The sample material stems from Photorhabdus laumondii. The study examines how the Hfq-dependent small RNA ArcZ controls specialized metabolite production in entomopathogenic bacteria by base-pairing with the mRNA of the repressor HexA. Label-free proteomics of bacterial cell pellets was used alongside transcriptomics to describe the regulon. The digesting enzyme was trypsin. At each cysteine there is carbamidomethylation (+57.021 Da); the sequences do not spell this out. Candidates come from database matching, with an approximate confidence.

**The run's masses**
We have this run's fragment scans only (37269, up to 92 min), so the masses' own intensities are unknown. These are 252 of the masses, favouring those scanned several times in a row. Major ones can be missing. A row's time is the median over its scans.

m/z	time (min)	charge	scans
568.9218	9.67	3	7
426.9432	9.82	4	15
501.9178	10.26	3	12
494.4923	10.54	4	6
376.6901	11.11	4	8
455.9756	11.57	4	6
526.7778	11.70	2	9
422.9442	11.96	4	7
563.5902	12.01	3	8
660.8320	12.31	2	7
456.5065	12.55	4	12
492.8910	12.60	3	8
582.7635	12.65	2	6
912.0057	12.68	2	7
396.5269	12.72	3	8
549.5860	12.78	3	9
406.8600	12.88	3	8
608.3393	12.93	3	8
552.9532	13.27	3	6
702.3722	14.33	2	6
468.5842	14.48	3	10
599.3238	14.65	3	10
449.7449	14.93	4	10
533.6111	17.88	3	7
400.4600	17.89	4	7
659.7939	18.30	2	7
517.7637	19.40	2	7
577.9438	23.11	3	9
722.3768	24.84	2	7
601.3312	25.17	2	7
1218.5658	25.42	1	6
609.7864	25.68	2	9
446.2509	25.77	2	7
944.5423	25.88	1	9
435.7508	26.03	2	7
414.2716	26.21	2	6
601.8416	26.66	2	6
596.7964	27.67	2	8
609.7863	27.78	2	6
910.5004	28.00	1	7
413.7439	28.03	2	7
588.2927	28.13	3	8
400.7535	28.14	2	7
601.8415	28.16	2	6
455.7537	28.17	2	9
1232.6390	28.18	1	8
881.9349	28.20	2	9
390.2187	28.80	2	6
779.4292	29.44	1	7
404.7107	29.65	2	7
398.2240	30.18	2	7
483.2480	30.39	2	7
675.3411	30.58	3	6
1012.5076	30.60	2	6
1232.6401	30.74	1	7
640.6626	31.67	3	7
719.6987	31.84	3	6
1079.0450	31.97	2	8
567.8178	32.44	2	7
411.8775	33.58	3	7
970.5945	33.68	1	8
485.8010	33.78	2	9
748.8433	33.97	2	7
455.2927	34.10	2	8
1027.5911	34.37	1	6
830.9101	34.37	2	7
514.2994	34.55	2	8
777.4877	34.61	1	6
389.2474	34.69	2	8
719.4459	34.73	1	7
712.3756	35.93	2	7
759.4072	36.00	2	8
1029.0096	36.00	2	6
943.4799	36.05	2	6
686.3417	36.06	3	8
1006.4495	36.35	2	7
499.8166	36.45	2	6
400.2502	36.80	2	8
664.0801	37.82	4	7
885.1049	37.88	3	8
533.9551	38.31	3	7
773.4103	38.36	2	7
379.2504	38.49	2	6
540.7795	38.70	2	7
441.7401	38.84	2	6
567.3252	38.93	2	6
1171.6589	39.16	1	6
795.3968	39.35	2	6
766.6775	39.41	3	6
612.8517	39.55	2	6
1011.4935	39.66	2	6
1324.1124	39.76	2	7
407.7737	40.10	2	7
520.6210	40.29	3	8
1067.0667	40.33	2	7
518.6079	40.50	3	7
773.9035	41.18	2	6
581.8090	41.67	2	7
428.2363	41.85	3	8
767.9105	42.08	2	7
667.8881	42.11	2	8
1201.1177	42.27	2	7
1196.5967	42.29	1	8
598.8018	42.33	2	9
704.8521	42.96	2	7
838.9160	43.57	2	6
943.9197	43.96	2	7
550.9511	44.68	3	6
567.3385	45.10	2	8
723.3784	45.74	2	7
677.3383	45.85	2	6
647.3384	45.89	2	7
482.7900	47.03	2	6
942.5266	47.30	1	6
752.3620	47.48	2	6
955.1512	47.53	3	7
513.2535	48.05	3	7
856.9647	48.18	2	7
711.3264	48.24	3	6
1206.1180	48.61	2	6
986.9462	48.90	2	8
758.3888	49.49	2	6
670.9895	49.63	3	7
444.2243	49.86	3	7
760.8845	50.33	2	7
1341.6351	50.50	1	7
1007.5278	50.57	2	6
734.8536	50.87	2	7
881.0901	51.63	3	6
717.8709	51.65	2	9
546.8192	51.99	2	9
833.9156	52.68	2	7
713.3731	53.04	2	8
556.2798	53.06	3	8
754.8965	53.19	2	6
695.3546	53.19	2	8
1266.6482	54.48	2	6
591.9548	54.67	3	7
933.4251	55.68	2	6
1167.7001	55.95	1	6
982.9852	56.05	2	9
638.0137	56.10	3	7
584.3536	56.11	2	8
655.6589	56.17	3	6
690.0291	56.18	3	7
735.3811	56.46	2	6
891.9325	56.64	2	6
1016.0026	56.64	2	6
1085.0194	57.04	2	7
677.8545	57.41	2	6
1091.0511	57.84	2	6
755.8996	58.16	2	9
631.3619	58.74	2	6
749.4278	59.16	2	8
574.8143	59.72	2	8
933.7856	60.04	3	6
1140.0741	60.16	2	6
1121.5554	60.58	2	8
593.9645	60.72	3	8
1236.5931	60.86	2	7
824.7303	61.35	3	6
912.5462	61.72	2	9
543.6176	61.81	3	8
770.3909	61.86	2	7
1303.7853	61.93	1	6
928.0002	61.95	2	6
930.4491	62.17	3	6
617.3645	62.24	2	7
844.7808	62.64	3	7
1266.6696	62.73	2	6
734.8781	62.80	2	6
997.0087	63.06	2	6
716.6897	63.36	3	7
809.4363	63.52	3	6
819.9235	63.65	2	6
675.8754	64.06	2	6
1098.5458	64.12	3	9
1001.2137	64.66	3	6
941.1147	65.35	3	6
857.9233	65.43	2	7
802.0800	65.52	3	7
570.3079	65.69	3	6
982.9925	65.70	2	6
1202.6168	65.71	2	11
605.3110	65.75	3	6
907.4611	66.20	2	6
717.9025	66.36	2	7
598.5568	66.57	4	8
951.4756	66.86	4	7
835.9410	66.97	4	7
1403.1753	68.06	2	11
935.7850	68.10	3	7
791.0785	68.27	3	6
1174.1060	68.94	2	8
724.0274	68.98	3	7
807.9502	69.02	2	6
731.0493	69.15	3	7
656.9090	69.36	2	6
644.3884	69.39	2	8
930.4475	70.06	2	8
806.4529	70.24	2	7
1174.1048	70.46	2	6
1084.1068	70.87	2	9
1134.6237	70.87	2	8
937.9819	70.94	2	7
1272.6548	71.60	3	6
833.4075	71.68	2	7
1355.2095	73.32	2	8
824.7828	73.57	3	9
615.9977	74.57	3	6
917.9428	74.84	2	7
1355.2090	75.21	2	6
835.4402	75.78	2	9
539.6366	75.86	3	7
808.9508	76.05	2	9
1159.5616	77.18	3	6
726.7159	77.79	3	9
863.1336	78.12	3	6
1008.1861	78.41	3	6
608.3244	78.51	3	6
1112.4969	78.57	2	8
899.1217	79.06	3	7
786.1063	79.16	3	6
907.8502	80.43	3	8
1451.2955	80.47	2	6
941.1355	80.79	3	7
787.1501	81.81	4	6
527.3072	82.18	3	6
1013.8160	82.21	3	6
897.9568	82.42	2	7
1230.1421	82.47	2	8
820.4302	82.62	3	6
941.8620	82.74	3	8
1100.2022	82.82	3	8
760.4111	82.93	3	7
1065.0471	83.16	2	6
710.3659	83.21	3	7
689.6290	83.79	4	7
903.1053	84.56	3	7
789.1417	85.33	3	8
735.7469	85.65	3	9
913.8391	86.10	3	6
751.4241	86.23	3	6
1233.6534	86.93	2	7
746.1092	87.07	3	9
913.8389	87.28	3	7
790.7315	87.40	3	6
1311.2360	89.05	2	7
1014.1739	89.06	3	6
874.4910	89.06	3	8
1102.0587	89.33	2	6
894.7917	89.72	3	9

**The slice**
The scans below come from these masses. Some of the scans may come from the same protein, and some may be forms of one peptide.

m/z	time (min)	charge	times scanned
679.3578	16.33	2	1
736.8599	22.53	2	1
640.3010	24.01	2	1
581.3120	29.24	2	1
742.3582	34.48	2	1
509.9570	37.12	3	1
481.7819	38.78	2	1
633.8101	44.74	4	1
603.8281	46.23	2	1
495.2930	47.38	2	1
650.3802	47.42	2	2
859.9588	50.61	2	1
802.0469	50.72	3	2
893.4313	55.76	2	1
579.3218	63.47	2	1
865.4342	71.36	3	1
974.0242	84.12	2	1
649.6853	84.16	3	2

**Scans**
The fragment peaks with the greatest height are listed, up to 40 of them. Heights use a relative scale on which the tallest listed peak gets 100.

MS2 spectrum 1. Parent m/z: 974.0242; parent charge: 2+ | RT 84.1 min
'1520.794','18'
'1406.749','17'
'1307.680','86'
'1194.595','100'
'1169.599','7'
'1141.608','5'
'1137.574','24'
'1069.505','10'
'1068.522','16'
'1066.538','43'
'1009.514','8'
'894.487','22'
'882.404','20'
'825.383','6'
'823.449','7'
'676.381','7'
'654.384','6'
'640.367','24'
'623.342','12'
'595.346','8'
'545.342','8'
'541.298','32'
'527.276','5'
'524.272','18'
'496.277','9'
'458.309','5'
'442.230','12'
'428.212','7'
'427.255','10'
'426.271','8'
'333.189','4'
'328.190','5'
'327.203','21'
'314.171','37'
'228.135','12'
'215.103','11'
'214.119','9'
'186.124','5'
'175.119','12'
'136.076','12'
Potential peptides:
1. VDVLNVLGAGDAFMSGLLR - 99%
Source protein: Photorhabdus luminescens subsp. laumondii TTO1 complete genome segment 7/17 (plu1801, Q7N5X8)
Assignments: y1 +R (175.119), y4 +GLL (458.309), y5 +S (545.342), y6 +M (676.381), y7 +F (823.449), y8 +A (894.487), y9 +D (1009.514), y10 +G (1066.538), y11 +A (1137.574), y12 +G (1194.595), y13 +L (1307.680), y14 +V (1406.749), y15 +N (1520.794), b2 +VD (215.103), b3 +V (314.171), b4 +L (427.255), b5 +N (541.298), b6 +V (640.367), b5-NH3 (524.272), b6-NH3 (623.342), NV-CO internal (186.124), NV internal (214.119), LN internal (228.135), VLN internal (327.203), DVL internal (328.190), VLNV internal (426.271), DVLN internal (442.230)

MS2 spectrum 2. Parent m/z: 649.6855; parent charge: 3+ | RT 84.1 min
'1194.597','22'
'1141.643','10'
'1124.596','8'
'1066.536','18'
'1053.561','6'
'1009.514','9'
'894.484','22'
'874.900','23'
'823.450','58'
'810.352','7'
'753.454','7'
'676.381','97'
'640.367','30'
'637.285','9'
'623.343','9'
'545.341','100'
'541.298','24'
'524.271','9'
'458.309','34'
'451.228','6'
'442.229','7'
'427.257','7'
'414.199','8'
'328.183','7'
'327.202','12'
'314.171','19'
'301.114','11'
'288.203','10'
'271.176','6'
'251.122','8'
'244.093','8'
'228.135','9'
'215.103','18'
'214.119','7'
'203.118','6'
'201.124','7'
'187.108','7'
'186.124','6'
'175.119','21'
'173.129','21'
The same neutral mass as scan 1, in a different charge state and at about the same time. Recurring here: that scan's y4, y5, y6, y7, y8, y9, y10 and y12.
Potential peptides:
1. VDVLNVLGAGDAFMSGLLR - 99%
Source protein: Photorhabdus luminescens subsp. laumondii TTO1 complete genome segment 7/17 (plu1801, Q7N5X8)
Assignments: y1 +R (175.119), y2 +L (288.203), y4 +GL (458.309), y5 +S (545.341), y6 +M (676.381), y7 +F (823.450), y8 +A (894.484), y9 +D (1009.514), y10 +G (1066.536), y12 +GA (1194.597), b2 +VD (215.103), b3 +V (314.171), b4 +L (427.257), b5 +N (541.298), b6 +V (640.367), b7 +L (753.454), b11 (1053.561), b12 +A (1124.596), y2-NH3 (271.176), b5-NH3 (524.271), b6-NH3 (623.343), a2 (187.108), NV-CO internal (186.124), NV internal (214.119), LN internal (228.135), AGD internal (244.093), GAGD internal (301.114), VLN internal (327.202), DVL internal (328.183), DVLN internal (442.229)

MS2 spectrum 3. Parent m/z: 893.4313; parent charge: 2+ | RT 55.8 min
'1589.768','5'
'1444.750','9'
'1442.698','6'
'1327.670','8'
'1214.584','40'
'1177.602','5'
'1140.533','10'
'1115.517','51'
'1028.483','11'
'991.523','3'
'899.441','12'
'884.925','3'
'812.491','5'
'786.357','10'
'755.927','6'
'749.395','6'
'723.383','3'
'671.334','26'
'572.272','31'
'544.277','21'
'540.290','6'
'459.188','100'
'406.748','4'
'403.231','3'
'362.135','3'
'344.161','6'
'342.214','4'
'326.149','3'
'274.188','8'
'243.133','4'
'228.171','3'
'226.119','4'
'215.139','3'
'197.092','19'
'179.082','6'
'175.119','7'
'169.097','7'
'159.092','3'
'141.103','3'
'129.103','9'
Potential peptides: none found

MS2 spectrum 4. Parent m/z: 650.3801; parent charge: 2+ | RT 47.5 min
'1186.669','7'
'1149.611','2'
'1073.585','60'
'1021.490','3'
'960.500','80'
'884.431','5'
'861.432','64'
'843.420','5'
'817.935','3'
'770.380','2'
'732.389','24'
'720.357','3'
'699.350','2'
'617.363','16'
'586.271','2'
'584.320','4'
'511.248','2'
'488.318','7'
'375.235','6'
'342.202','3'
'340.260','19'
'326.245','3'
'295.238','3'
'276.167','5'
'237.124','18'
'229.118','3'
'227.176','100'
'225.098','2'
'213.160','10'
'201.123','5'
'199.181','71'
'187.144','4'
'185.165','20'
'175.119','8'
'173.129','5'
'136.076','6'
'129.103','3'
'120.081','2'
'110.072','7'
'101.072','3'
Potential peptides:
1. ILIVEDEIVTR - 99%
Source protein: Aerobic respiration control protein ArcA (arcA, A0A6L9JUT7)
Assignments: y1 +R (175.119), y2 +T (276.167), y3 +V (375.235), y4 +I (488.318), y5 +E (617.363), y6 +D (732.389), y7 +E (861.432), y8 +V (960.500), y9 +I (1073.585), y10 +L (1186.669), b2 +IL (227.176), b3 +I (340.260), y7-H2O (843.420), a2 (199.181), VT-CO internal (173.129), IV-CO internal (185.165), VT internal (201.123), IV internal (213.160), VE internal (229.118), LIV internal (326.245), IVE internal (342.202)

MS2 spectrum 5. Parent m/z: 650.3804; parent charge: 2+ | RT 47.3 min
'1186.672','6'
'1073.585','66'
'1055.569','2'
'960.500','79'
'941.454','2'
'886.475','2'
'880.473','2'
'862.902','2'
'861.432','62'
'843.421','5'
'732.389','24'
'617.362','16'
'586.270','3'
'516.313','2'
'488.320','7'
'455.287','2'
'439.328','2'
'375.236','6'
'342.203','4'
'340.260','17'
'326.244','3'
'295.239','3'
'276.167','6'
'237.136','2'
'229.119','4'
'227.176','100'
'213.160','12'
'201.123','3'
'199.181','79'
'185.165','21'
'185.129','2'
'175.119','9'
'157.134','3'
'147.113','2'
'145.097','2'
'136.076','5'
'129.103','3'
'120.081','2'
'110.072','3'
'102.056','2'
Same precursor as scan 4 and at about the same time. Shared peaks include that scan's y3, y4, y5, y6, y7, y8, y9 and y10.
Potential peptides:
1. ILIVEDEIVTR - 99%
Source protein: Aerobic respiration control protein ArcA (arcA, A0A6L9JUT7)
Assignments: y1 +R (175.119), y2 +T (276.167), y3 +V (375.236), y4 +I (488.320), y5 +E (617.362), y6 +D (732.389), y7 +E (861.432), y8 +V (960.500), y9 +I (1073.585), y10 +L (1186.672), b2 +IL (227.176), b3 +I (340.260), b4 +V (439.328), y7-H2O (843.421), y9-H2O (1055.569), a2 (199.181), IV-CO internal (185.165), VT internal (201.123), IV internal (213.160), VE internal (229.119), LIV internal (326.244), IVE internal (342.203), LIVE internal (455.287), E immonium (102.056)

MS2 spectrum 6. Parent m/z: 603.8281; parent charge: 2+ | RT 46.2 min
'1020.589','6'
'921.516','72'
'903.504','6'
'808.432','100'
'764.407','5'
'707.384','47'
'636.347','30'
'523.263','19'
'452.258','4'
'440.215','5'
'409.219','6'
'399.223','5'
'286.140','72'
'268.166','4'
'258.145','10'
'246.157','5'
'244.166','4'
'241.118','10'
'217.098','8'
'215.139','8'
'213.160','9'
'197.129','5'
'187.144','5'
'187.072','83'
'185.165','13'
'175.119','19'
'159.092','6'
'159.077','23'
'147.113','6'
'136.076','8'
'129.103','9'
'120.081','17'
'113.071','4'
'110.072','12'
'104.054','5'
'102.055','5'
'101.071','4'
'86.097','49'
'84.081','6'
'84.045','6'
Potential peptides:
1. DAVLTALNYAR - 99%
Source protein: Photorhabdus luminescens subsp. laumondii TTO1 complete genome segment 7/17 (plu1801, Q7N5X8)
Assignments: y1 +R (175.119), y2 +A (246.157), y3 +Y (409.219), y4 +N (523.263), y5 +L (636.347), y6 +A (707.384), y7 +T (808.432), y8 +L (921.516), y9 +V (1020.589), b2 +DA (187.072), b3 +V (286.140), b4 +L (399.223), y8-H2O (903.504), y8-H2O^2 (452.258), a2 (159.077), a3 (258.145), VL-CO internal (185.165), LT-CO internal (187.144), LT-H2O internal (197.129), VL internal (213.160), LT internal (215.139), L/I immonium (86.097), Y immonium (136.076)

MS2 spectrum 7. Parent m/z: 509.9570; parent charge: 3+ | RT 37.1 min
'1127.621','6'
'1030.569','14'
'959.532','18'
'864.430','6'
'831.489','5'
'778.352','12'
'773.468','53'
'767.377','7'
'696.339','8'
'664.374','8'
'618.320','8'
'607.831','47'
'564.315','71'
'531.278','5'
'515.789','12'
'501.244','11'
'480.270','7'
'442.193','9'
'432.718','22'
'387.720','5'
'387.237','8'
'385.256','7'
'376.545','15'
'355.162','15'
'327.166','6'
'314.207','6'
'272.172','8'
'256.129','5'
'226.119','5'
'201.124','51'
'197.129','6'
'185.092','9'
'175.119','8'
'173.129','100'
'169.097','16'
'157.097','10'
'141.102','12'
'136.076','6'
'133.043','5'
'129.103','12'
Potential peptides:
1. SLISPAGEPYKLPR - 99%
Source protein: Aerobic respiration control protein ArcA (arcA, A0A6L9JUT7)
Assignments: y1 +R (175.119), y2 +P (272.172), y3 +L (385.256), y6 +PYK (773.468), y6^2 (387.237), y8 +GE (959.532), y8^2 (480.270), y9 +A (1030.569), y9^2 (515.789), y10 +P (1127.621), y10^2 (564.315), y11^2 +S (607.831), y12^2 +I (664.374), b2 +SL (201.124), b3 +I (314.207), a2 (173.129), PA-CO internal (141.102), SP-CO internal (157.097), PA internal (169.097), SP internal (185.092), PAG internal (226.119), SPA internal (256.129), PAGE internal (355.162), Y immonium (136.076)

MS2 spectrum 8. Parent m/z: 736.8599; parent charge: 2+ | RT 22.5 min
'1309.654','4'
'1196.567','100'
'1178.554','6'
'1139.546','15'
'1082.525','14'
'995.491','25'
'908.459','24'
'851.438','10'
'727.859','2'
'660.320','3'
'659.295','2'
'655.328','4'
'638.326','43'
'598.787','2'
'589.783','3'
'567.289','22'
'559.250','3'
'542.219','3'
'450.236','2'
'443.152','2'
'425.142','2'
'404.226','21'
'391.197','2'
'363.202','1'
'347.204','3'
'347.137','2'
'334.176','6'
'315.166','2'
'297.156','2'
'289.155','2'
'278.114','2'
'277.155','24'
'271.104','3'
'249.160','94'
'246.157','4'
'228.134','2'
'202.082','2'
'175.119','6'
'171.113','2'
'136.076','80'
Potential peptides:
1. YLGGSSGNVAYGTAR - 99%
Source protein: Photorhabdus luminescens subsp. laumondii TTO1 complete genome segment 7/17 (plu1801, Q7N5X8)
Assignments: y1 +R (175.119), y2 +A (246.157), y3 +T (347.204), y4 +G (404.226), y5 +Y (567.289), y6 +A (638.326), y8 +NV (851.438), y9 +G (908.459), y10 +S (995.491), y11 +S (1082.525), y12 +G (1139.546), y13 +G (1196.567), y13^2 (598.787), y14 +L (1309.654), y14^2 (655.328), b2 +YL (277.155), b3 +G (334.176), b4 +G (391.197), y13-H2O (1178.554), y13-H2O^2 (589.783), a2 (249.160), a4 (363.202), prec-H2O^2 (727.859), LG internal (171.113), GGS internal (202.082), LGG internal (228.134), LGGS internal (315.166), Y immonium (136.076)

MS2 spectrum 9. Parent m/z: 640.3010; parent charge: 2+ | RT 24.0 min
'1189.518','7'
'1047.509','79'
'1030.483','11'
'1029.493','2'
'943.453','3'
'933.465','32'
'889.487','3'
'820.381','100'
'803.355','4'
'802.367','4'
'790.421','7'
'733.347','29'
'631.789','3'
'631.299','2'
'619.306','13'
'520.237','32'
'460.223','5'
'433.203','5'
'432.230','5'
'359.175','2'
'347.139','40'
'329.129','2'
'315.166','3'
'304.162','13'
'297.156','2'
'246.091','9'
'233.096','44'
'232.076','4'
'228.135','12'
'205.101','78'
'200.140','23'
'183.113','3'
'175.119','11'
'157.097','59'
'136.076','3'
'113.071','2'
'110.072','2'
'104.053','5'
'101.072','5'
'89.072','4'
Potential peptides:
1. TMNLSNVSEER - 99%
Source protein: Aerobic respiration control protein ArcA (arcA, A0A6L9JUT7)
Assignments: y1 +R (175.119), y2 +E (304.162), y3 +E (433.203), y4 +S (520.237), y5 +V (619.306), y6 +N (733.347), y7 +S (820.381), y8 +L (933.465), y9 +N (1047.509), b2 +TM (233.096), b3 +N (347.139), b4 +L (460.223), y7-H2O (802.367), y7-NH3 (803.355), y9-H2O (1029.493), y9-NH3 (1030.483), b3-H2O (329.129), a2 (205.101), a4 (432.230), prec-H2O^2 (631.299), prec-NH3^2 (631.789), NL-CO internal (200.140), NL internal (228.135), MN internal (246.091), NLS-H2O internal (297.156), NLS internal (315.166), MNL internal (359.175), M immonium (104.053)

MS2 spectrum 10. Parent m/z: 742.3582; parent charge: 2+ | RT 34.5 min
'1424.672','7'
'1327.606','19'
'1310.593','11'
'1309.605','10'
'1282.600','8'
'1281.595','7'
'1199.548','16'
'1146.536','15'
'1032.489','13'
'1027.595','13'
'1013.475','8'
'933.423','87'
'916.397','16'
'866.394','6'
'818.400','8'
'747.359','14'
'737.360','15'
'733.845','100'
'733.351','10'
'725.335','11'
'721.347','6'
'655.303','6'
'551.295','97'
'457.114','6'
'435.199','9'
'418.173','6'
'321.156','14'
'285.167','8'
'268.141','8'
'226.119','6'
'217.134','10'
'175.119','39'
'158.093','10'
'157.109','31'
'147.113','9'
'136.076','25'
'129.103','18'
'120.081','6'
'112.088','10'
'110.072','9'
Potential peptides:
1. RQWFEADVNYR - 99%
Source protein: Ribonuclease (GPY51_21825, A0A6L9JT46)
Assignments: y1 +R (175.119), y4 +VNY (551.295), y6 +AD (737.360), y7 +E (866.394), y8 +F (1013.475), y9 +W (1199.548), y10 +Q (1327.606), b2 +RQ (285.167), b5 +WFE (747.359), b6 +A (818.400), b7 +D (933.423), b8 +V (1032.489), b9 +N (1146.536), b10 +Y (1309.605), b10^2 (655.303), y1-H2O (157.109), y1-NH3 (158.093), y2-NH3 (321.156), y3-NH3 (435.199), y10-NH3 (1310.593), b2-NH3 (268.141), b7-NH3 (916.397), a10 (1281.595), prec-H2O^2 (733.351), prec-NH3^2 (733.845), R-NH3 immonium (112.088), F immonium (120.081), Y immonium (136.076), a10 isotope (1282.600)

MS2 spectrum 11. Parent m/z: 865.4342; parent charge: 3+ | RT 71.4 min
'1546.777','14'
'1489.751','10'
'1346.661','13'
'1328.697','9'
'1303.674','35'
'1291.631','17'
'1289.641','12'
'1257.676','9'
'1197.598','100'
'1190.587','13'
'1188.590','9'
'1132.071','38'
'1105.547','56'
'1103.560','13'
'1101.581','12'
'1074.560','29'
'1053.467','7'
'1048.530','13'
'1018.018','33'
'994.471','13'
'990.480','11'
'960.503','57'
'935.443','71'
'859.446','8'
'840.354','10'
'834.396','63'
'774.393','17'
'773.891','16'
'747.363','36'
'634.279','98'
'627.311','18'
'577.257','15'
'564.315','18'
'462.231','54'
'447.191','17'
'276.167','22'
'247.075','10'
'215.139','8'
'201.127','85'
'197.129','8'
Potential peptides:
1. TVMDIDYRPVLWGLTSLGDGETR - 99%
Source protein: Photorhabdus luminescens subsp. laumondii TTO1 complete genome segment 7/17 (plu1801, Q7N5X8)
Assignments: y2 +TR (276.167), y4 +GE (462.231), y5 +D (577.257), y6 +G (634.279), y7 +L (747.363), y8 +S (834.396), y9 +T (935.443), y10 +L (1048.530), y11 +G (1105.547), y12 +W (1291.631), y17^2 (960.503), y18^2 +D (1018.018), y19^2 +I (1074.560), y20^2 +D (1132.071), y21^2 +M (1197.598), b4 (447.191), b8 (994.471), b10 +PV (1190.587), b11 +L (1303.674), b12 +W (1489.751), b13 +G (1546.777), b13^2 (773.891), y21-H2O^2 (1188.590), PV internal (197.129), SL internal (201.127), LT internal (215.139), MD internal (247.075), b13^2 isotope (774.393)

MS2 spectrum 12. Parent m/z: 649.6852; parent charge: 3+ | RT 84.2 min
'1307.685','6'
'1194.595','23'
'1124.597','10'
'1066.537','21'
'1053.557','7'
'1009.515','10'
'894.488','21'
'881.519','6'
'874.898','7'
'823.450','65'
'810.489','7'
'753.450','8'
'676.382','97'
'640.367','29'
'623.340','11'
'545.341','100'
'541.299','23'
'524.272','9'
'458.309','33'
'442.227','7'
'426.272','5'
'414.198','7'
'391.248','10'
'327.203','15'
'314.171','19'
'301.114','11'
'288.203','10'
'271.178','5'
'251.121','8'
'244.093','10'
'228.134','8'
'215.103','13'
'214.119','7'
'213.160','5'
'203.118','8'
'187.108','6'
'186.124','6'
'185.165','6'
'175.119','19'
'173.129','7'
Same neutral mass as scan 1, in a different charge state and at about the same time. The peaks in common include scan 1's y5, y6, y7, y8, y9, y10, y12 and y13.
Potential peptides:
1. VDVLNVLGAGDAFMSGLLR - 99%
Source protein: Photorhabdus luminescens subsp. laumondii TTO1 complete genome segment 7/17 (plu1801, Q7N5X8)
Assignments: y1 +R (175.119), y2 +L (288.203), y4 +GL (458.309), y5 +S (545.341), y6 +M (676.382), y7 +F (823.450), y8 +A (894.488), y9 +D (1009.515), y10 +G (1066.537), y12 +GA (1194.595), y13 +L (1307.685), b2 +VD (215.103), b3 +V (314.171), b5 +LN (541.299), b6 +V (640.367), b7 +L (753.450), b9 +GA (881.519), b11 +GD (1053.557), b12 +A (1124.597), y2-NH3 (271.178), b5-NH3 (524.272), b6-NH3 (623.340), a2 (187.108), VL-CO internal (185.165), NV-CO internal (186.124), VL internal (213.160), NV internal (214.119), LN internal (228.134), AGD internal (244.093), GAGD internal (301.114), VLN internal (327.203), VLNV internal (426.272), DVLN internal (442.227)

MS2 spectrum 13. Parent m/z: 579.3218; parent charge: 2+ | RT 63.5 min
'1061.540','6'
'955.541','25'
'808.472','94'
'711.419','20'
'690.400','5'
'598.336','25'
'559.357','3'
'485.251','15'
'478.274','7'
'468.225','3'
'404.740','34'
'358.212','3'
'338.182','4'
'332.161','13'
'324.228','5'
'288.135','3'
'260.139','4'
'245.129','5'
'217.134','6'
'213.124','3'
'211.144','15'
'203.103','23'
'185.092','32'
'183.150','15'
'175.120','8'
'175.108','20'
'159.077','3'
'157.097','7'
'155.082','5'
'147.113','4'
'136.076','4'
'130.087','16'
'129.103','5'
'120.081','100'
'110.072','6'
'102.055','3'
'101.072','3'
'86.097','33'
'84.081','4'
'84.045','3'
Potential peptides:
1. TTFPLIFYR - 99%
Source protein: Photorhabdus luminescens subsp. laumondii TTO1 complete genome segment 7/17 (plu1801, Q7N5X8)
Assignments: y1 +R (175.120), y2 +Y (338.182), y3 +F (485.251), y4 +I (598.336), y5 +L (711.419), y6 +P (808.472), y6^2 (404.740), y7 +F (955.541), y7^2 (478.274), b2 +TT (203.103), y3-NH3 (468.225), b2-H2O (185.092), b3-H2O (332.161), a2 (175.108), PL-CO internal (183.150), PL internal (211.144), FP-CO internal (217.134), FP internal (245.129), PLI internal (324.228), FPL internal (358.212), L/I immonium (86.097), F immonium (120.081), Y immonium (136.076)

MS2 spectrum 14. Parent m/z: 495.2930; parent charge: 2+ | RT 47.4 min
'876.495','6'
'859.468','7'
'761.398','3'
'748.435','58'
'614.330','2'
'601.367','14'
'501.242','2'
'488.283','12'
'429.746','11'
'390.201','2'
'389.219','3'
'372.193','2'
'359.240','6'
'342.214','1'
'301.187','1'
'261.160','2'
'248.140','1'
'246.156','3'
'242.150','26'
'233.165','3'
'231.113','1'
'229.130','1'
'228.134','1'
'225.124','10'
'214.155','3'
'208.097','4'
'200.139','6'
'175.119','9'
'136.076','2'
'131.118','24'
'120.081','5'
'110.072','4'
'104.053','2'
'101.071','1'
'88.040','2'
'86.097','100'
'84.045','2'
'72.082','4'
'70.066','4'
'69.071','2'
Potential peptides:
1. IQFIELAR - 99%
Source protein: Photorhabdus luminescens subsp. laumondii TTO1 complete genome segment 7/17 (plu1801, Q7N5X8)
Assignments: y1 +R (175.119), y2 +A (246.156), y3 +L (359.240), y4 +E (488.283), y5 +I (601.367), y5^2 (301.187), y6 +F (748.435), y7 +Q (876.495), b2 +IQ (242.150), b3 +F (389.219), y2-NH3 (229.130), y3-NH3 (342.214), y7-NH3 (859.468), y7-H2O^2 (429.746), b2-NH3 (225.124), b3-NH3 (372.193), a2 (214.155), FI-CO internal (233.165), FI internal (261.160), FIE internal (390.201), E-H2O immonium (84.045), L/I immonium (86.097), Q immonium (101.071), F immonium (120.081)

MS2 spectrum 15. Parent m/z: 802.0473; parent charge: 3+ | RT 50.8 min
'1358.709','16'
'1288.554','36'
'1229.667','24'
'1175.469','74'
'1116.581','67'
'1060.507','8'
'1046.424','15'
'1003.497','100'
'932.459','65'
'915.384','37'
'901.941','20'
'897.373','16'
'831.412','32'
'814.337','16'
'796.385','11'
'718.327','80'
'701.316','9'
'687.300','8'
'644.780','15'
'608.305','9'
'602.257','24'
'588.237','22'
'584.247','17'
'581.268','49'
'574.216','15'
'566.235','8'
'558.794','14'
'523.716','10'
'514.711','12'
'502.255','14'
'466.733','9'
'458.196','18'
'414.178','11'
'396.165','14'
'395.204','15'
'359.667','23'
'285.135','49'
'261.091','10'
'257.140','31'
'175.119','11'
Potential peptides:
1. HFESTPDTMEIIATIHGEGYR - 99%
Source protein: Aerobic respiration control protein ArcA (arcA, A0A6L9JUT7)
Assignments: y1 +R (175.119), y3 +GY (395.204), y5 +GE (581.268), y6 +H (718.327), y6^2 (359.667), y7 +I (831.412), y8 +T (932.459), y8^2 (466.733), y9 +A (1003.497), y9^2 (502.255), y10 +I (1116.581), y10^2 (558.794), y11 +I (1229.667), y12 +E (1358.709), y16^2 (901.941), y19^2 +EST (1060.507), b2 +HF (285.135), b3 +E (414.178), b5 +ST (602.257), b7 +PD (814.337), b8 +T (915.384), b8^2 (458.196), b9 +M (1046.424), b9^2 (523.716), b10 +E (1175.469), b10^2 (588.237), b11 +I (1288.554), b11^2 (644.780), b12^2 +I (701.316), b3-H2O (396.165), b5-H2O (584.247), b8-H2O (897.373), b9-H2O^2 (514.711), a2 (257.140), ME internal (261.091), PDTME internal (574.216), PDTMEI internal (687.300)

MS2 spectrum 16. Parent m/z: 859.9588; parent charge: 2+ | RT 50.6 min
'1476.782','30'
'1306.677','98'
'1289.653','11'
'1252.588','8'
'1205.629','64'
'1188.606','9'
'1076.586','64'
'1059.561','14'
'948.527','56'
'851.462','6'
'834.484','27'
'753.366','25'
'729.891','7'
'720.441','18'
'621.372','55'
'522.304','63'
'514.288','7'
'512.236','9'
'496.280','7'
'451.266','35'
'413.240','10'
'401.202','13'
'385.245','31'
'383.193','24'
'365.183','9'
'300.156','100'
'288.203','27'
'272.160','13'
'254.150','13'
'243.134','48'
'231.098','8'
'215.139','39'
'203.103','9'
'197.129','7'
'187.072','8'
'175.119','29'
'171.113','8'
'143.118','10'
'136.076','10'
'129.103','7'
Potential peptides:
1. IEGLTEQNNVVAYLR - 99%
Source protein: Ribonuclease (GPY51_21825, A0A6L9JT46)
Assignments: y1 +R (175.119), y2 +L (288.203), y3 +Y (451.266), y4 +A (522.304), y5 +V (621.372), y6 +V (720.441), y7 +N (834.484), y8 +N (948.527), y9 +Q (1076.586), y10 +E (1205.629), y11 +T (1306.677), y13 +GL (1476.782), b2 +IE (243.134), b3 +G (300.156), b4 +L (413.240), b5 +T (514.288), y9-NH3 (1059.561), y10-NH3 (1188.606), y11-NH3 (1289.653), y13-H2O^2 (729.891), b5-H2O (496.280), a2 (215.139), a3 (272.160), a4 (385.245), GL-CO internal (143.118), GL internal (171.113), EG internal (187.072), TE-CO internal (203.103), TE internal (231.098), EGLT internal (401.202), Y immonium (136.076)

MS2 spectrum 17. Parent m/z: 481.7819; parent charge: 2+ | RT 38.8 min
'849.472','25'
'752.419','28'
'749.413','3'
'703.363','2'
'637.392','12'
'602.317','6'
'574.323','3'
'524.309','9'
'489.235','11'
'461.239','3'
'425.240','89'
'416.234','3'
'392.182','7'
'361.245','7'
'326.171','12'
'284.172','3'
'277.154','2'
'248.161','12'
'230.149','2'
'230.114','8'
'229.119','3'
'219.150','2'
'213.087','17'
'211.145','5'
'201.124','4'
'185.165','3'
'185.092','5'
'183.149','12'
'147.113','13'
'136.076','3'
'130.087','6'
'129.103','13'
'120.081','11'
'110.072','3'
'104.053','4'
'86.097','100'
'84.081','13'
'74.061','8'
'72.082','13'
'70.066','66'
Potential peptides:
1. LPDIYITK - 99%
Source protein: Ribonuclease (GPY51_21825, A0A6L9JT46)
Assignments: y1 +K (147.113), y2 +T (248.161), y3 +I (361.245), y4 +Y (524.309), y5 +I (637.392), y6 +D (752.419), y7 +P (849.472), y7^2 (425.240), b2 +LP (211.145), b3 +D (326.171), b5 +IY (602.317), y1-H2O (129.103), y1-NH3 (130.087), y2-H2O (230.149), y7-H2O^2 (416.234), a2 (183.149), a5 (574.323), PD-CO internal (185.092), DI-CO internal (201.124), PD internal (213.087), DI internal (229.119), IY internal (277.154), DIY internal (392.182), PDIY internal (489.235), PDIYIT internal (703.363), P immonium (70.066), T immonium (74.061), K-NH3 immonium (84.081), L/I immonium (86.097), Y immonium (136.076)

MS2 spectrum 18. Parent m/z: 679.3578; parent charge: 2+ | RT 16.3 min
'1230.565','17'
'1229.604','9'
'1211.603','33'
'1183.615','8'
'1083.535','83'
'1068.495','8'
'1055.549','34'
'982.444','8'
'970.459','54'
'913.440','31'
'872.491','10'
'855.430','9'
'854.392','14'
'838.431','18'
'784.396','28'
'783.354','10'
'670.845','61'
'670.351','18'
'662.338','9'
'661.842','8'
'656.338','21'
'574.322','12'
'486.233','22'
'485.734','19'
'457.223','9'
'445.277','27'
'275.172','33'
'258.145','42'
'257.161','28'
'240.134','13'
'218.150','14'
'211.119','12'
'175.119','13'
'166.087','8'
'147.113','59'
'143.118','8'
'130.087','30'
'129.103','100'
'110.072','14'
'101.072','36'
Potential peptides:
1. NEIDDNRLIQK - 70%
Source protein: Photorhabdus luminescens subsp. laumondii TTO1 complete genome segment 7/17 (plu1801, Q7N5X8), if the peptide is right
Assignments: y1 +K (147.113), y2 +Q (275.172), b8 (970.459), b8^2 (485.734), b9 +I (1083.535), b10 +Q (1211.603), y1-H2O (129.103), y1-NH3 (130.087), y2-H2O (257.161), y2-NH3 (258.145), a9 (1055.549), a10 (1183.615), prec-H2O^2 (670.351), prec-NH3^2 (670.845), Q immonium (101.072), b8^2 isotope (486.233)

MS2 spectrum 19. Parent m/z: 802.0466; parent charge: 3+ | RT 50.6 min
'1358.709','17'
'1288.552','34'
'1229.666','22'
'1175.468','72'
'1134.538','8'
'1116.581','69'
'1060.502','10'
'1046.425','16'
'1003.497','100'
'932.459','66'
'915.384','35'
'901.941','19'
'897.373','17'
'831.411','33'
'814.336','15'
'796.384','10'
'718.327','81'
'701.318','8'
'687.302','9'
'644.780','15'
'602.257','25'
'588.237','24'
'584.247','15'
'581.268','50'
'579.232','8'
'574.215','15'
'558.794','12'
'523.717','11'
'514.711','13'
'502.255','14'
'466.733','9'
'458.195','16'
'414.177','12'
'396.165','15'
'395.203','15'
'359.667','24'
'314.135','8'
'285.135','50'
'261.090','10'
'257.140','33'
The same precursor as scan 15 and at about the same time. Recurring here: that scan's y9, y9^2, y10, y10^2, y11, y12, y16^2 and y19^2.
Potential peptides:
1. HFESTPDTMEIIATIHGEGYR - 99%
Source protein: Aerobic respiration control protein ArcA (arcA, A0A6L9JUT7)
Assignments: y3 +GYR (395.203), y5 +GE (581.268), y6 +H (718.327), y6^2 (359.667), y7 +I (831.411), y8 +T (932.459), y8^2 (466.733), y9 +A (1003.497), y9^2 (502.255), y10 +I (1116.581), y10^2 (558.794), y11 +I (1229.666), y12 +E (1358.709), y16^2 (901.941), y19^2 +EST (1060.502), b2 +HF (285.135), b3 +E (414.177), b5 +ST (602.257), b7 +PD (814.336), b8 +T (915.384), b8^2 (458.195), b9 +M (1046.425), b9^2 (523.717), b10 +E (1175.468), b10^2 (588.237), b11 +I (1288.552), b11^2 (644.780), b12^2 +I (701.318), b3-H2O (396.165), b5-H2O (584.247), b8-H2O (897.373), b9-H2O^2 (514.711), b10-H2O^2 (579.232), a2 (257.140), ME internal (261.090), TPD internal (314.135), PDTME internal (574.215), PDTMEI internal (687.302)

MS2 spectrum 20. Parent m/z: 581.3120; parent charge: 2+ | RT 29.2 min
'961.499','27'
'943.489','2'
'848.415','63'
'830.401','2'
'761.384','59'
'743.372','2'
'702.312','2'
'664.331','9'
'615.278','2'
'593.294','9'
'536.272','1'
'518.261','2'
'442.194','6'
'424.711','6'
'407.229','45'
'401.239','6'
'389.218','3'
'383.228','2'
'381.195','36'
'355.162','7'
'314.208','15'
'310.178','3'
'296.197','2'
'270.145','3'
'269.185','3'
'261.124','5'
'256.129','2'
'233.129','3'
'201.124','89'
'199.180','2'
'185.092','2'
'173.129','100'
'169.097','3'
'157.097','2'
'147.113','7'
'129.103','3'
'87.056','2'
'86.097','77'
Relative to scan 7, the neutral mass is about 366.24 Da lighter. Shared peaks include scan 7's b2 and b3. Shifted by that mass, divided by the ion's charge: scan 7's y6 to 407.229 (y3 here), y8 to 593.294 (y5 here), y9 to 664.331 (y6 here), y10 to 761.384 (y7 here), y10^2 to 381.195 (y7^2 here).
Potential peptides:
1. SLISPAGEPYK - 99%
Source protein: Aerobic respiration control protein ArcA (arcA, A0A6L9JUT7)
Assignments: y1 +K (147.113), y2 +Y (310.178), y3 +P (407.229), y4 +E (536.272), y5 +G (593.294), y6 +A (664.331), y7 +P (761.384), y7^2 (381.195), y8 +S (848.415), y8^2 (424.711), y9 +I (961.499), b2 +SL (201.124), b3 +I (314.208), b4 +S (401.239), y1-H2O (129.103), y3-H2O (389.218), y4-H2O (518.261), y7-H2O (743.372), y8-H2O (830.401), y9-H2O (943.489), b3-H2O (296.197), b4-H2O (383.228), a2 (173.129), SP-CO internal (157.097), PA internal (169.097), SP internal (185.092), PY-CO internal (233.129), SPA internal (256.129), PY internal (261.124), PAGE internal (355.162), PAGEPY internal (615.278), L/I immonium (86.097)

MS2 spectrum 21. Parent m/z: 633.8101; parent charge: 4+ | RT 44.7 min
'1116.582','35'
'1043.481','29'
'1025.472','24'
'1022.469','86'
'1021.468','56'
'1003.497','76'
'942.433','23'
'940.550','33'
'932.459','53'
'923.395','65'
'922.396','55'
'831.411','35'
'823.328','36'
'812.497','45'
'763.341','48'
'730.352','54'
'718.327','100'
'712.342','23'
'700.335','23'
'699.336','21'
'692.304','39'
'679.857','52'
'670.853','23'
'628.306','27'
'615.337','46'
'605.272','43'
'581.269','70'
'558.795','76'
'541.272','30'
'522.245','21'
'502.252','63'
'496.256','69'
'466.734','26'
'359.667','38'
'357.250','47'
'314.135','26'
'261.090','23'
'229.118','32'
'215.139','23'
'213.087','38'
Compared with scan 15, this peptide measures about 128.09 Da heavier. Shared peaks include scan 15's y6^2, y7, y8, y8^2, y9, y9^2, y10 and y10^2. Moved by the same mass, divided by the ion's charge: scan 15's b5 to 730.352 (b6 here), b7 to 942.433 (b8 here), b8 to 1043.481 (b9 here), b8^2 to 522.245 (b9^2 here).
Potential peptides:
1. KHFESTPDTMEIIATIHGEGYR - 99%
Source protein: Aerobic respiration control protein ArcA (arcA, A0A6L9JUT7)
Assignments: y5 (581.269), y6 +H (718.327), y6^2 (359.667), y7 +I (831.411), y8 +T (932.459), y8^2 (466.734), y9 +A (1003.497), y9^2 (502.252), y10 +I (1116.582), y10^2 (558.795), y11^2 +I (615.337), y12^2 +E (679.857), b6 (730.352), b8 +PD (942.433), b9 +T (1043.481), b9^2 (522.245), y12-H2O^2 (670.853), b6-H2O (712.342), b9-H2O (1025.472), PD internal (213.087), TI internal (215.139), ME internal (261.090), TPD internal (314.135)
Probable co-eluting peptide: KGEMDFDVVIASPDAM(ox)R, charge 3, m/z 632.97; its peaks: y5 (605.272), y6 (692.304), y7 (763.341), b7 (823.328), b8 (922.396), b9 (1021.468)

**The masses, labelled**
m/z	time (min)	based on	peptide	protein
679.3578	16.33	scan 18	NEIDDNRLIQK (uncertain)	Photorhabdus luminescens subsp. laumondii TTO1 complete genome segment 7/17 (Q7N5X8), if the peptide is right
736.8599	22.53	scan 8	YLGGSSGNVAYGTAR	Photorhabdus luminescens subsp. laumondii TTO1 complete genome segment 7/17 (Q7N5X8)
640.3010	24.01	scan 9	TMNLSNVSEER	arcA
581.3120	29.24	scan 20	SLISPAGEPYK	arcA
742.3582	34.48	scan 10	RQWFEADVNYR	Ribonuclease (A0A6L9JT46)
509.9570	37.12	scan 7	SLISPAGEPYKLPR	arcA
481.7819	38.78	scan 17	LPDIYITK	Ribonuclease (A0A6L9JT46)
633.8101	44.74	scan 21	KHFESTPDTMEIIATIHGEGYR	arcA
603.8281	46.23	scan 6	DAVLTALNYAR	Photorhabdus luminescens subsp. laumondii TTO1 complete genome segment 7/17 (Q7N5X8)
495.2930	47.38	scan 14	IQFIELAR	Photorhabdus luminescens subsp. laumondii TTO1 complete genome segment 7/17 (Q7N5X8)
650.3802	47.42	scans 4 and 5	ILIVEDEIVTR	arcA
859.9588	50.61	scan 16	IEGLTEQNNVVAYLR	Ribonuclease (A0A6L9JT46)
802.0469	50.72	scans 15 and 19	HFESTPDTMEIIATIHGEGYR	arcA
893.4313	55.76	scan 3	no label	-
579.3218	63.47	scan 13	TTFPLIFYR	Photorhabdus luminescens subsp. laumondii TTO1 complete genome segment 7/17 (Q7N5X8)
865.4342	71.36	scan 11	TVMDIDYRPVLWGLTSLGDGETR	Photorhabdus luminescens subsp. laumondii TTO1 complete genome segment 7/17 (Q7N5X8)
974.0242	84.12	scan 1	VDVLNVLGAGDAFMSGLLR	Photorhabdus luminescens subsp. laumondii TTO1 complete genome segment 7/17 (Q7N5X8)
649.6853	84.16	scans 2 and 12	VDVLNVLGAGDAFMSGLLR	Photorhabdus luminescens subsp. laumondii TTO1 complete genome segment 7/17 (Q7N5X8)

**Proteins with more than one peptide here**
- Scans 1, 2, 6, 8, 11, 12, 13 and 14: 6 peptides of Photorhabdus luminescens subsp. laumondii TTO1 complete genome segment 7/17 (plu1801, Q7N5X8). These scans cover residues 37-51, 104-112, 150-160, 166-188, 271-289 and 371-378 of its 634 residues. Scan 18 may belong here too.
- Scans 4, 5, 7, 9, 15, 19, 20 and 21: 6 peptides of Aerobic respiration control protein ArcA (arcA, A0A6L9JUT7). These scans cover residues 6-16, 121-131, 150-163 and 210-231 of its 238 residues.
- Scans 10, 16 and 17: 3 peptides of Ribonuclease (GPY51_21825, A0A6L9JT46). These scans cover residues 45-59, 64-71 and 113-123 of its 154 residues.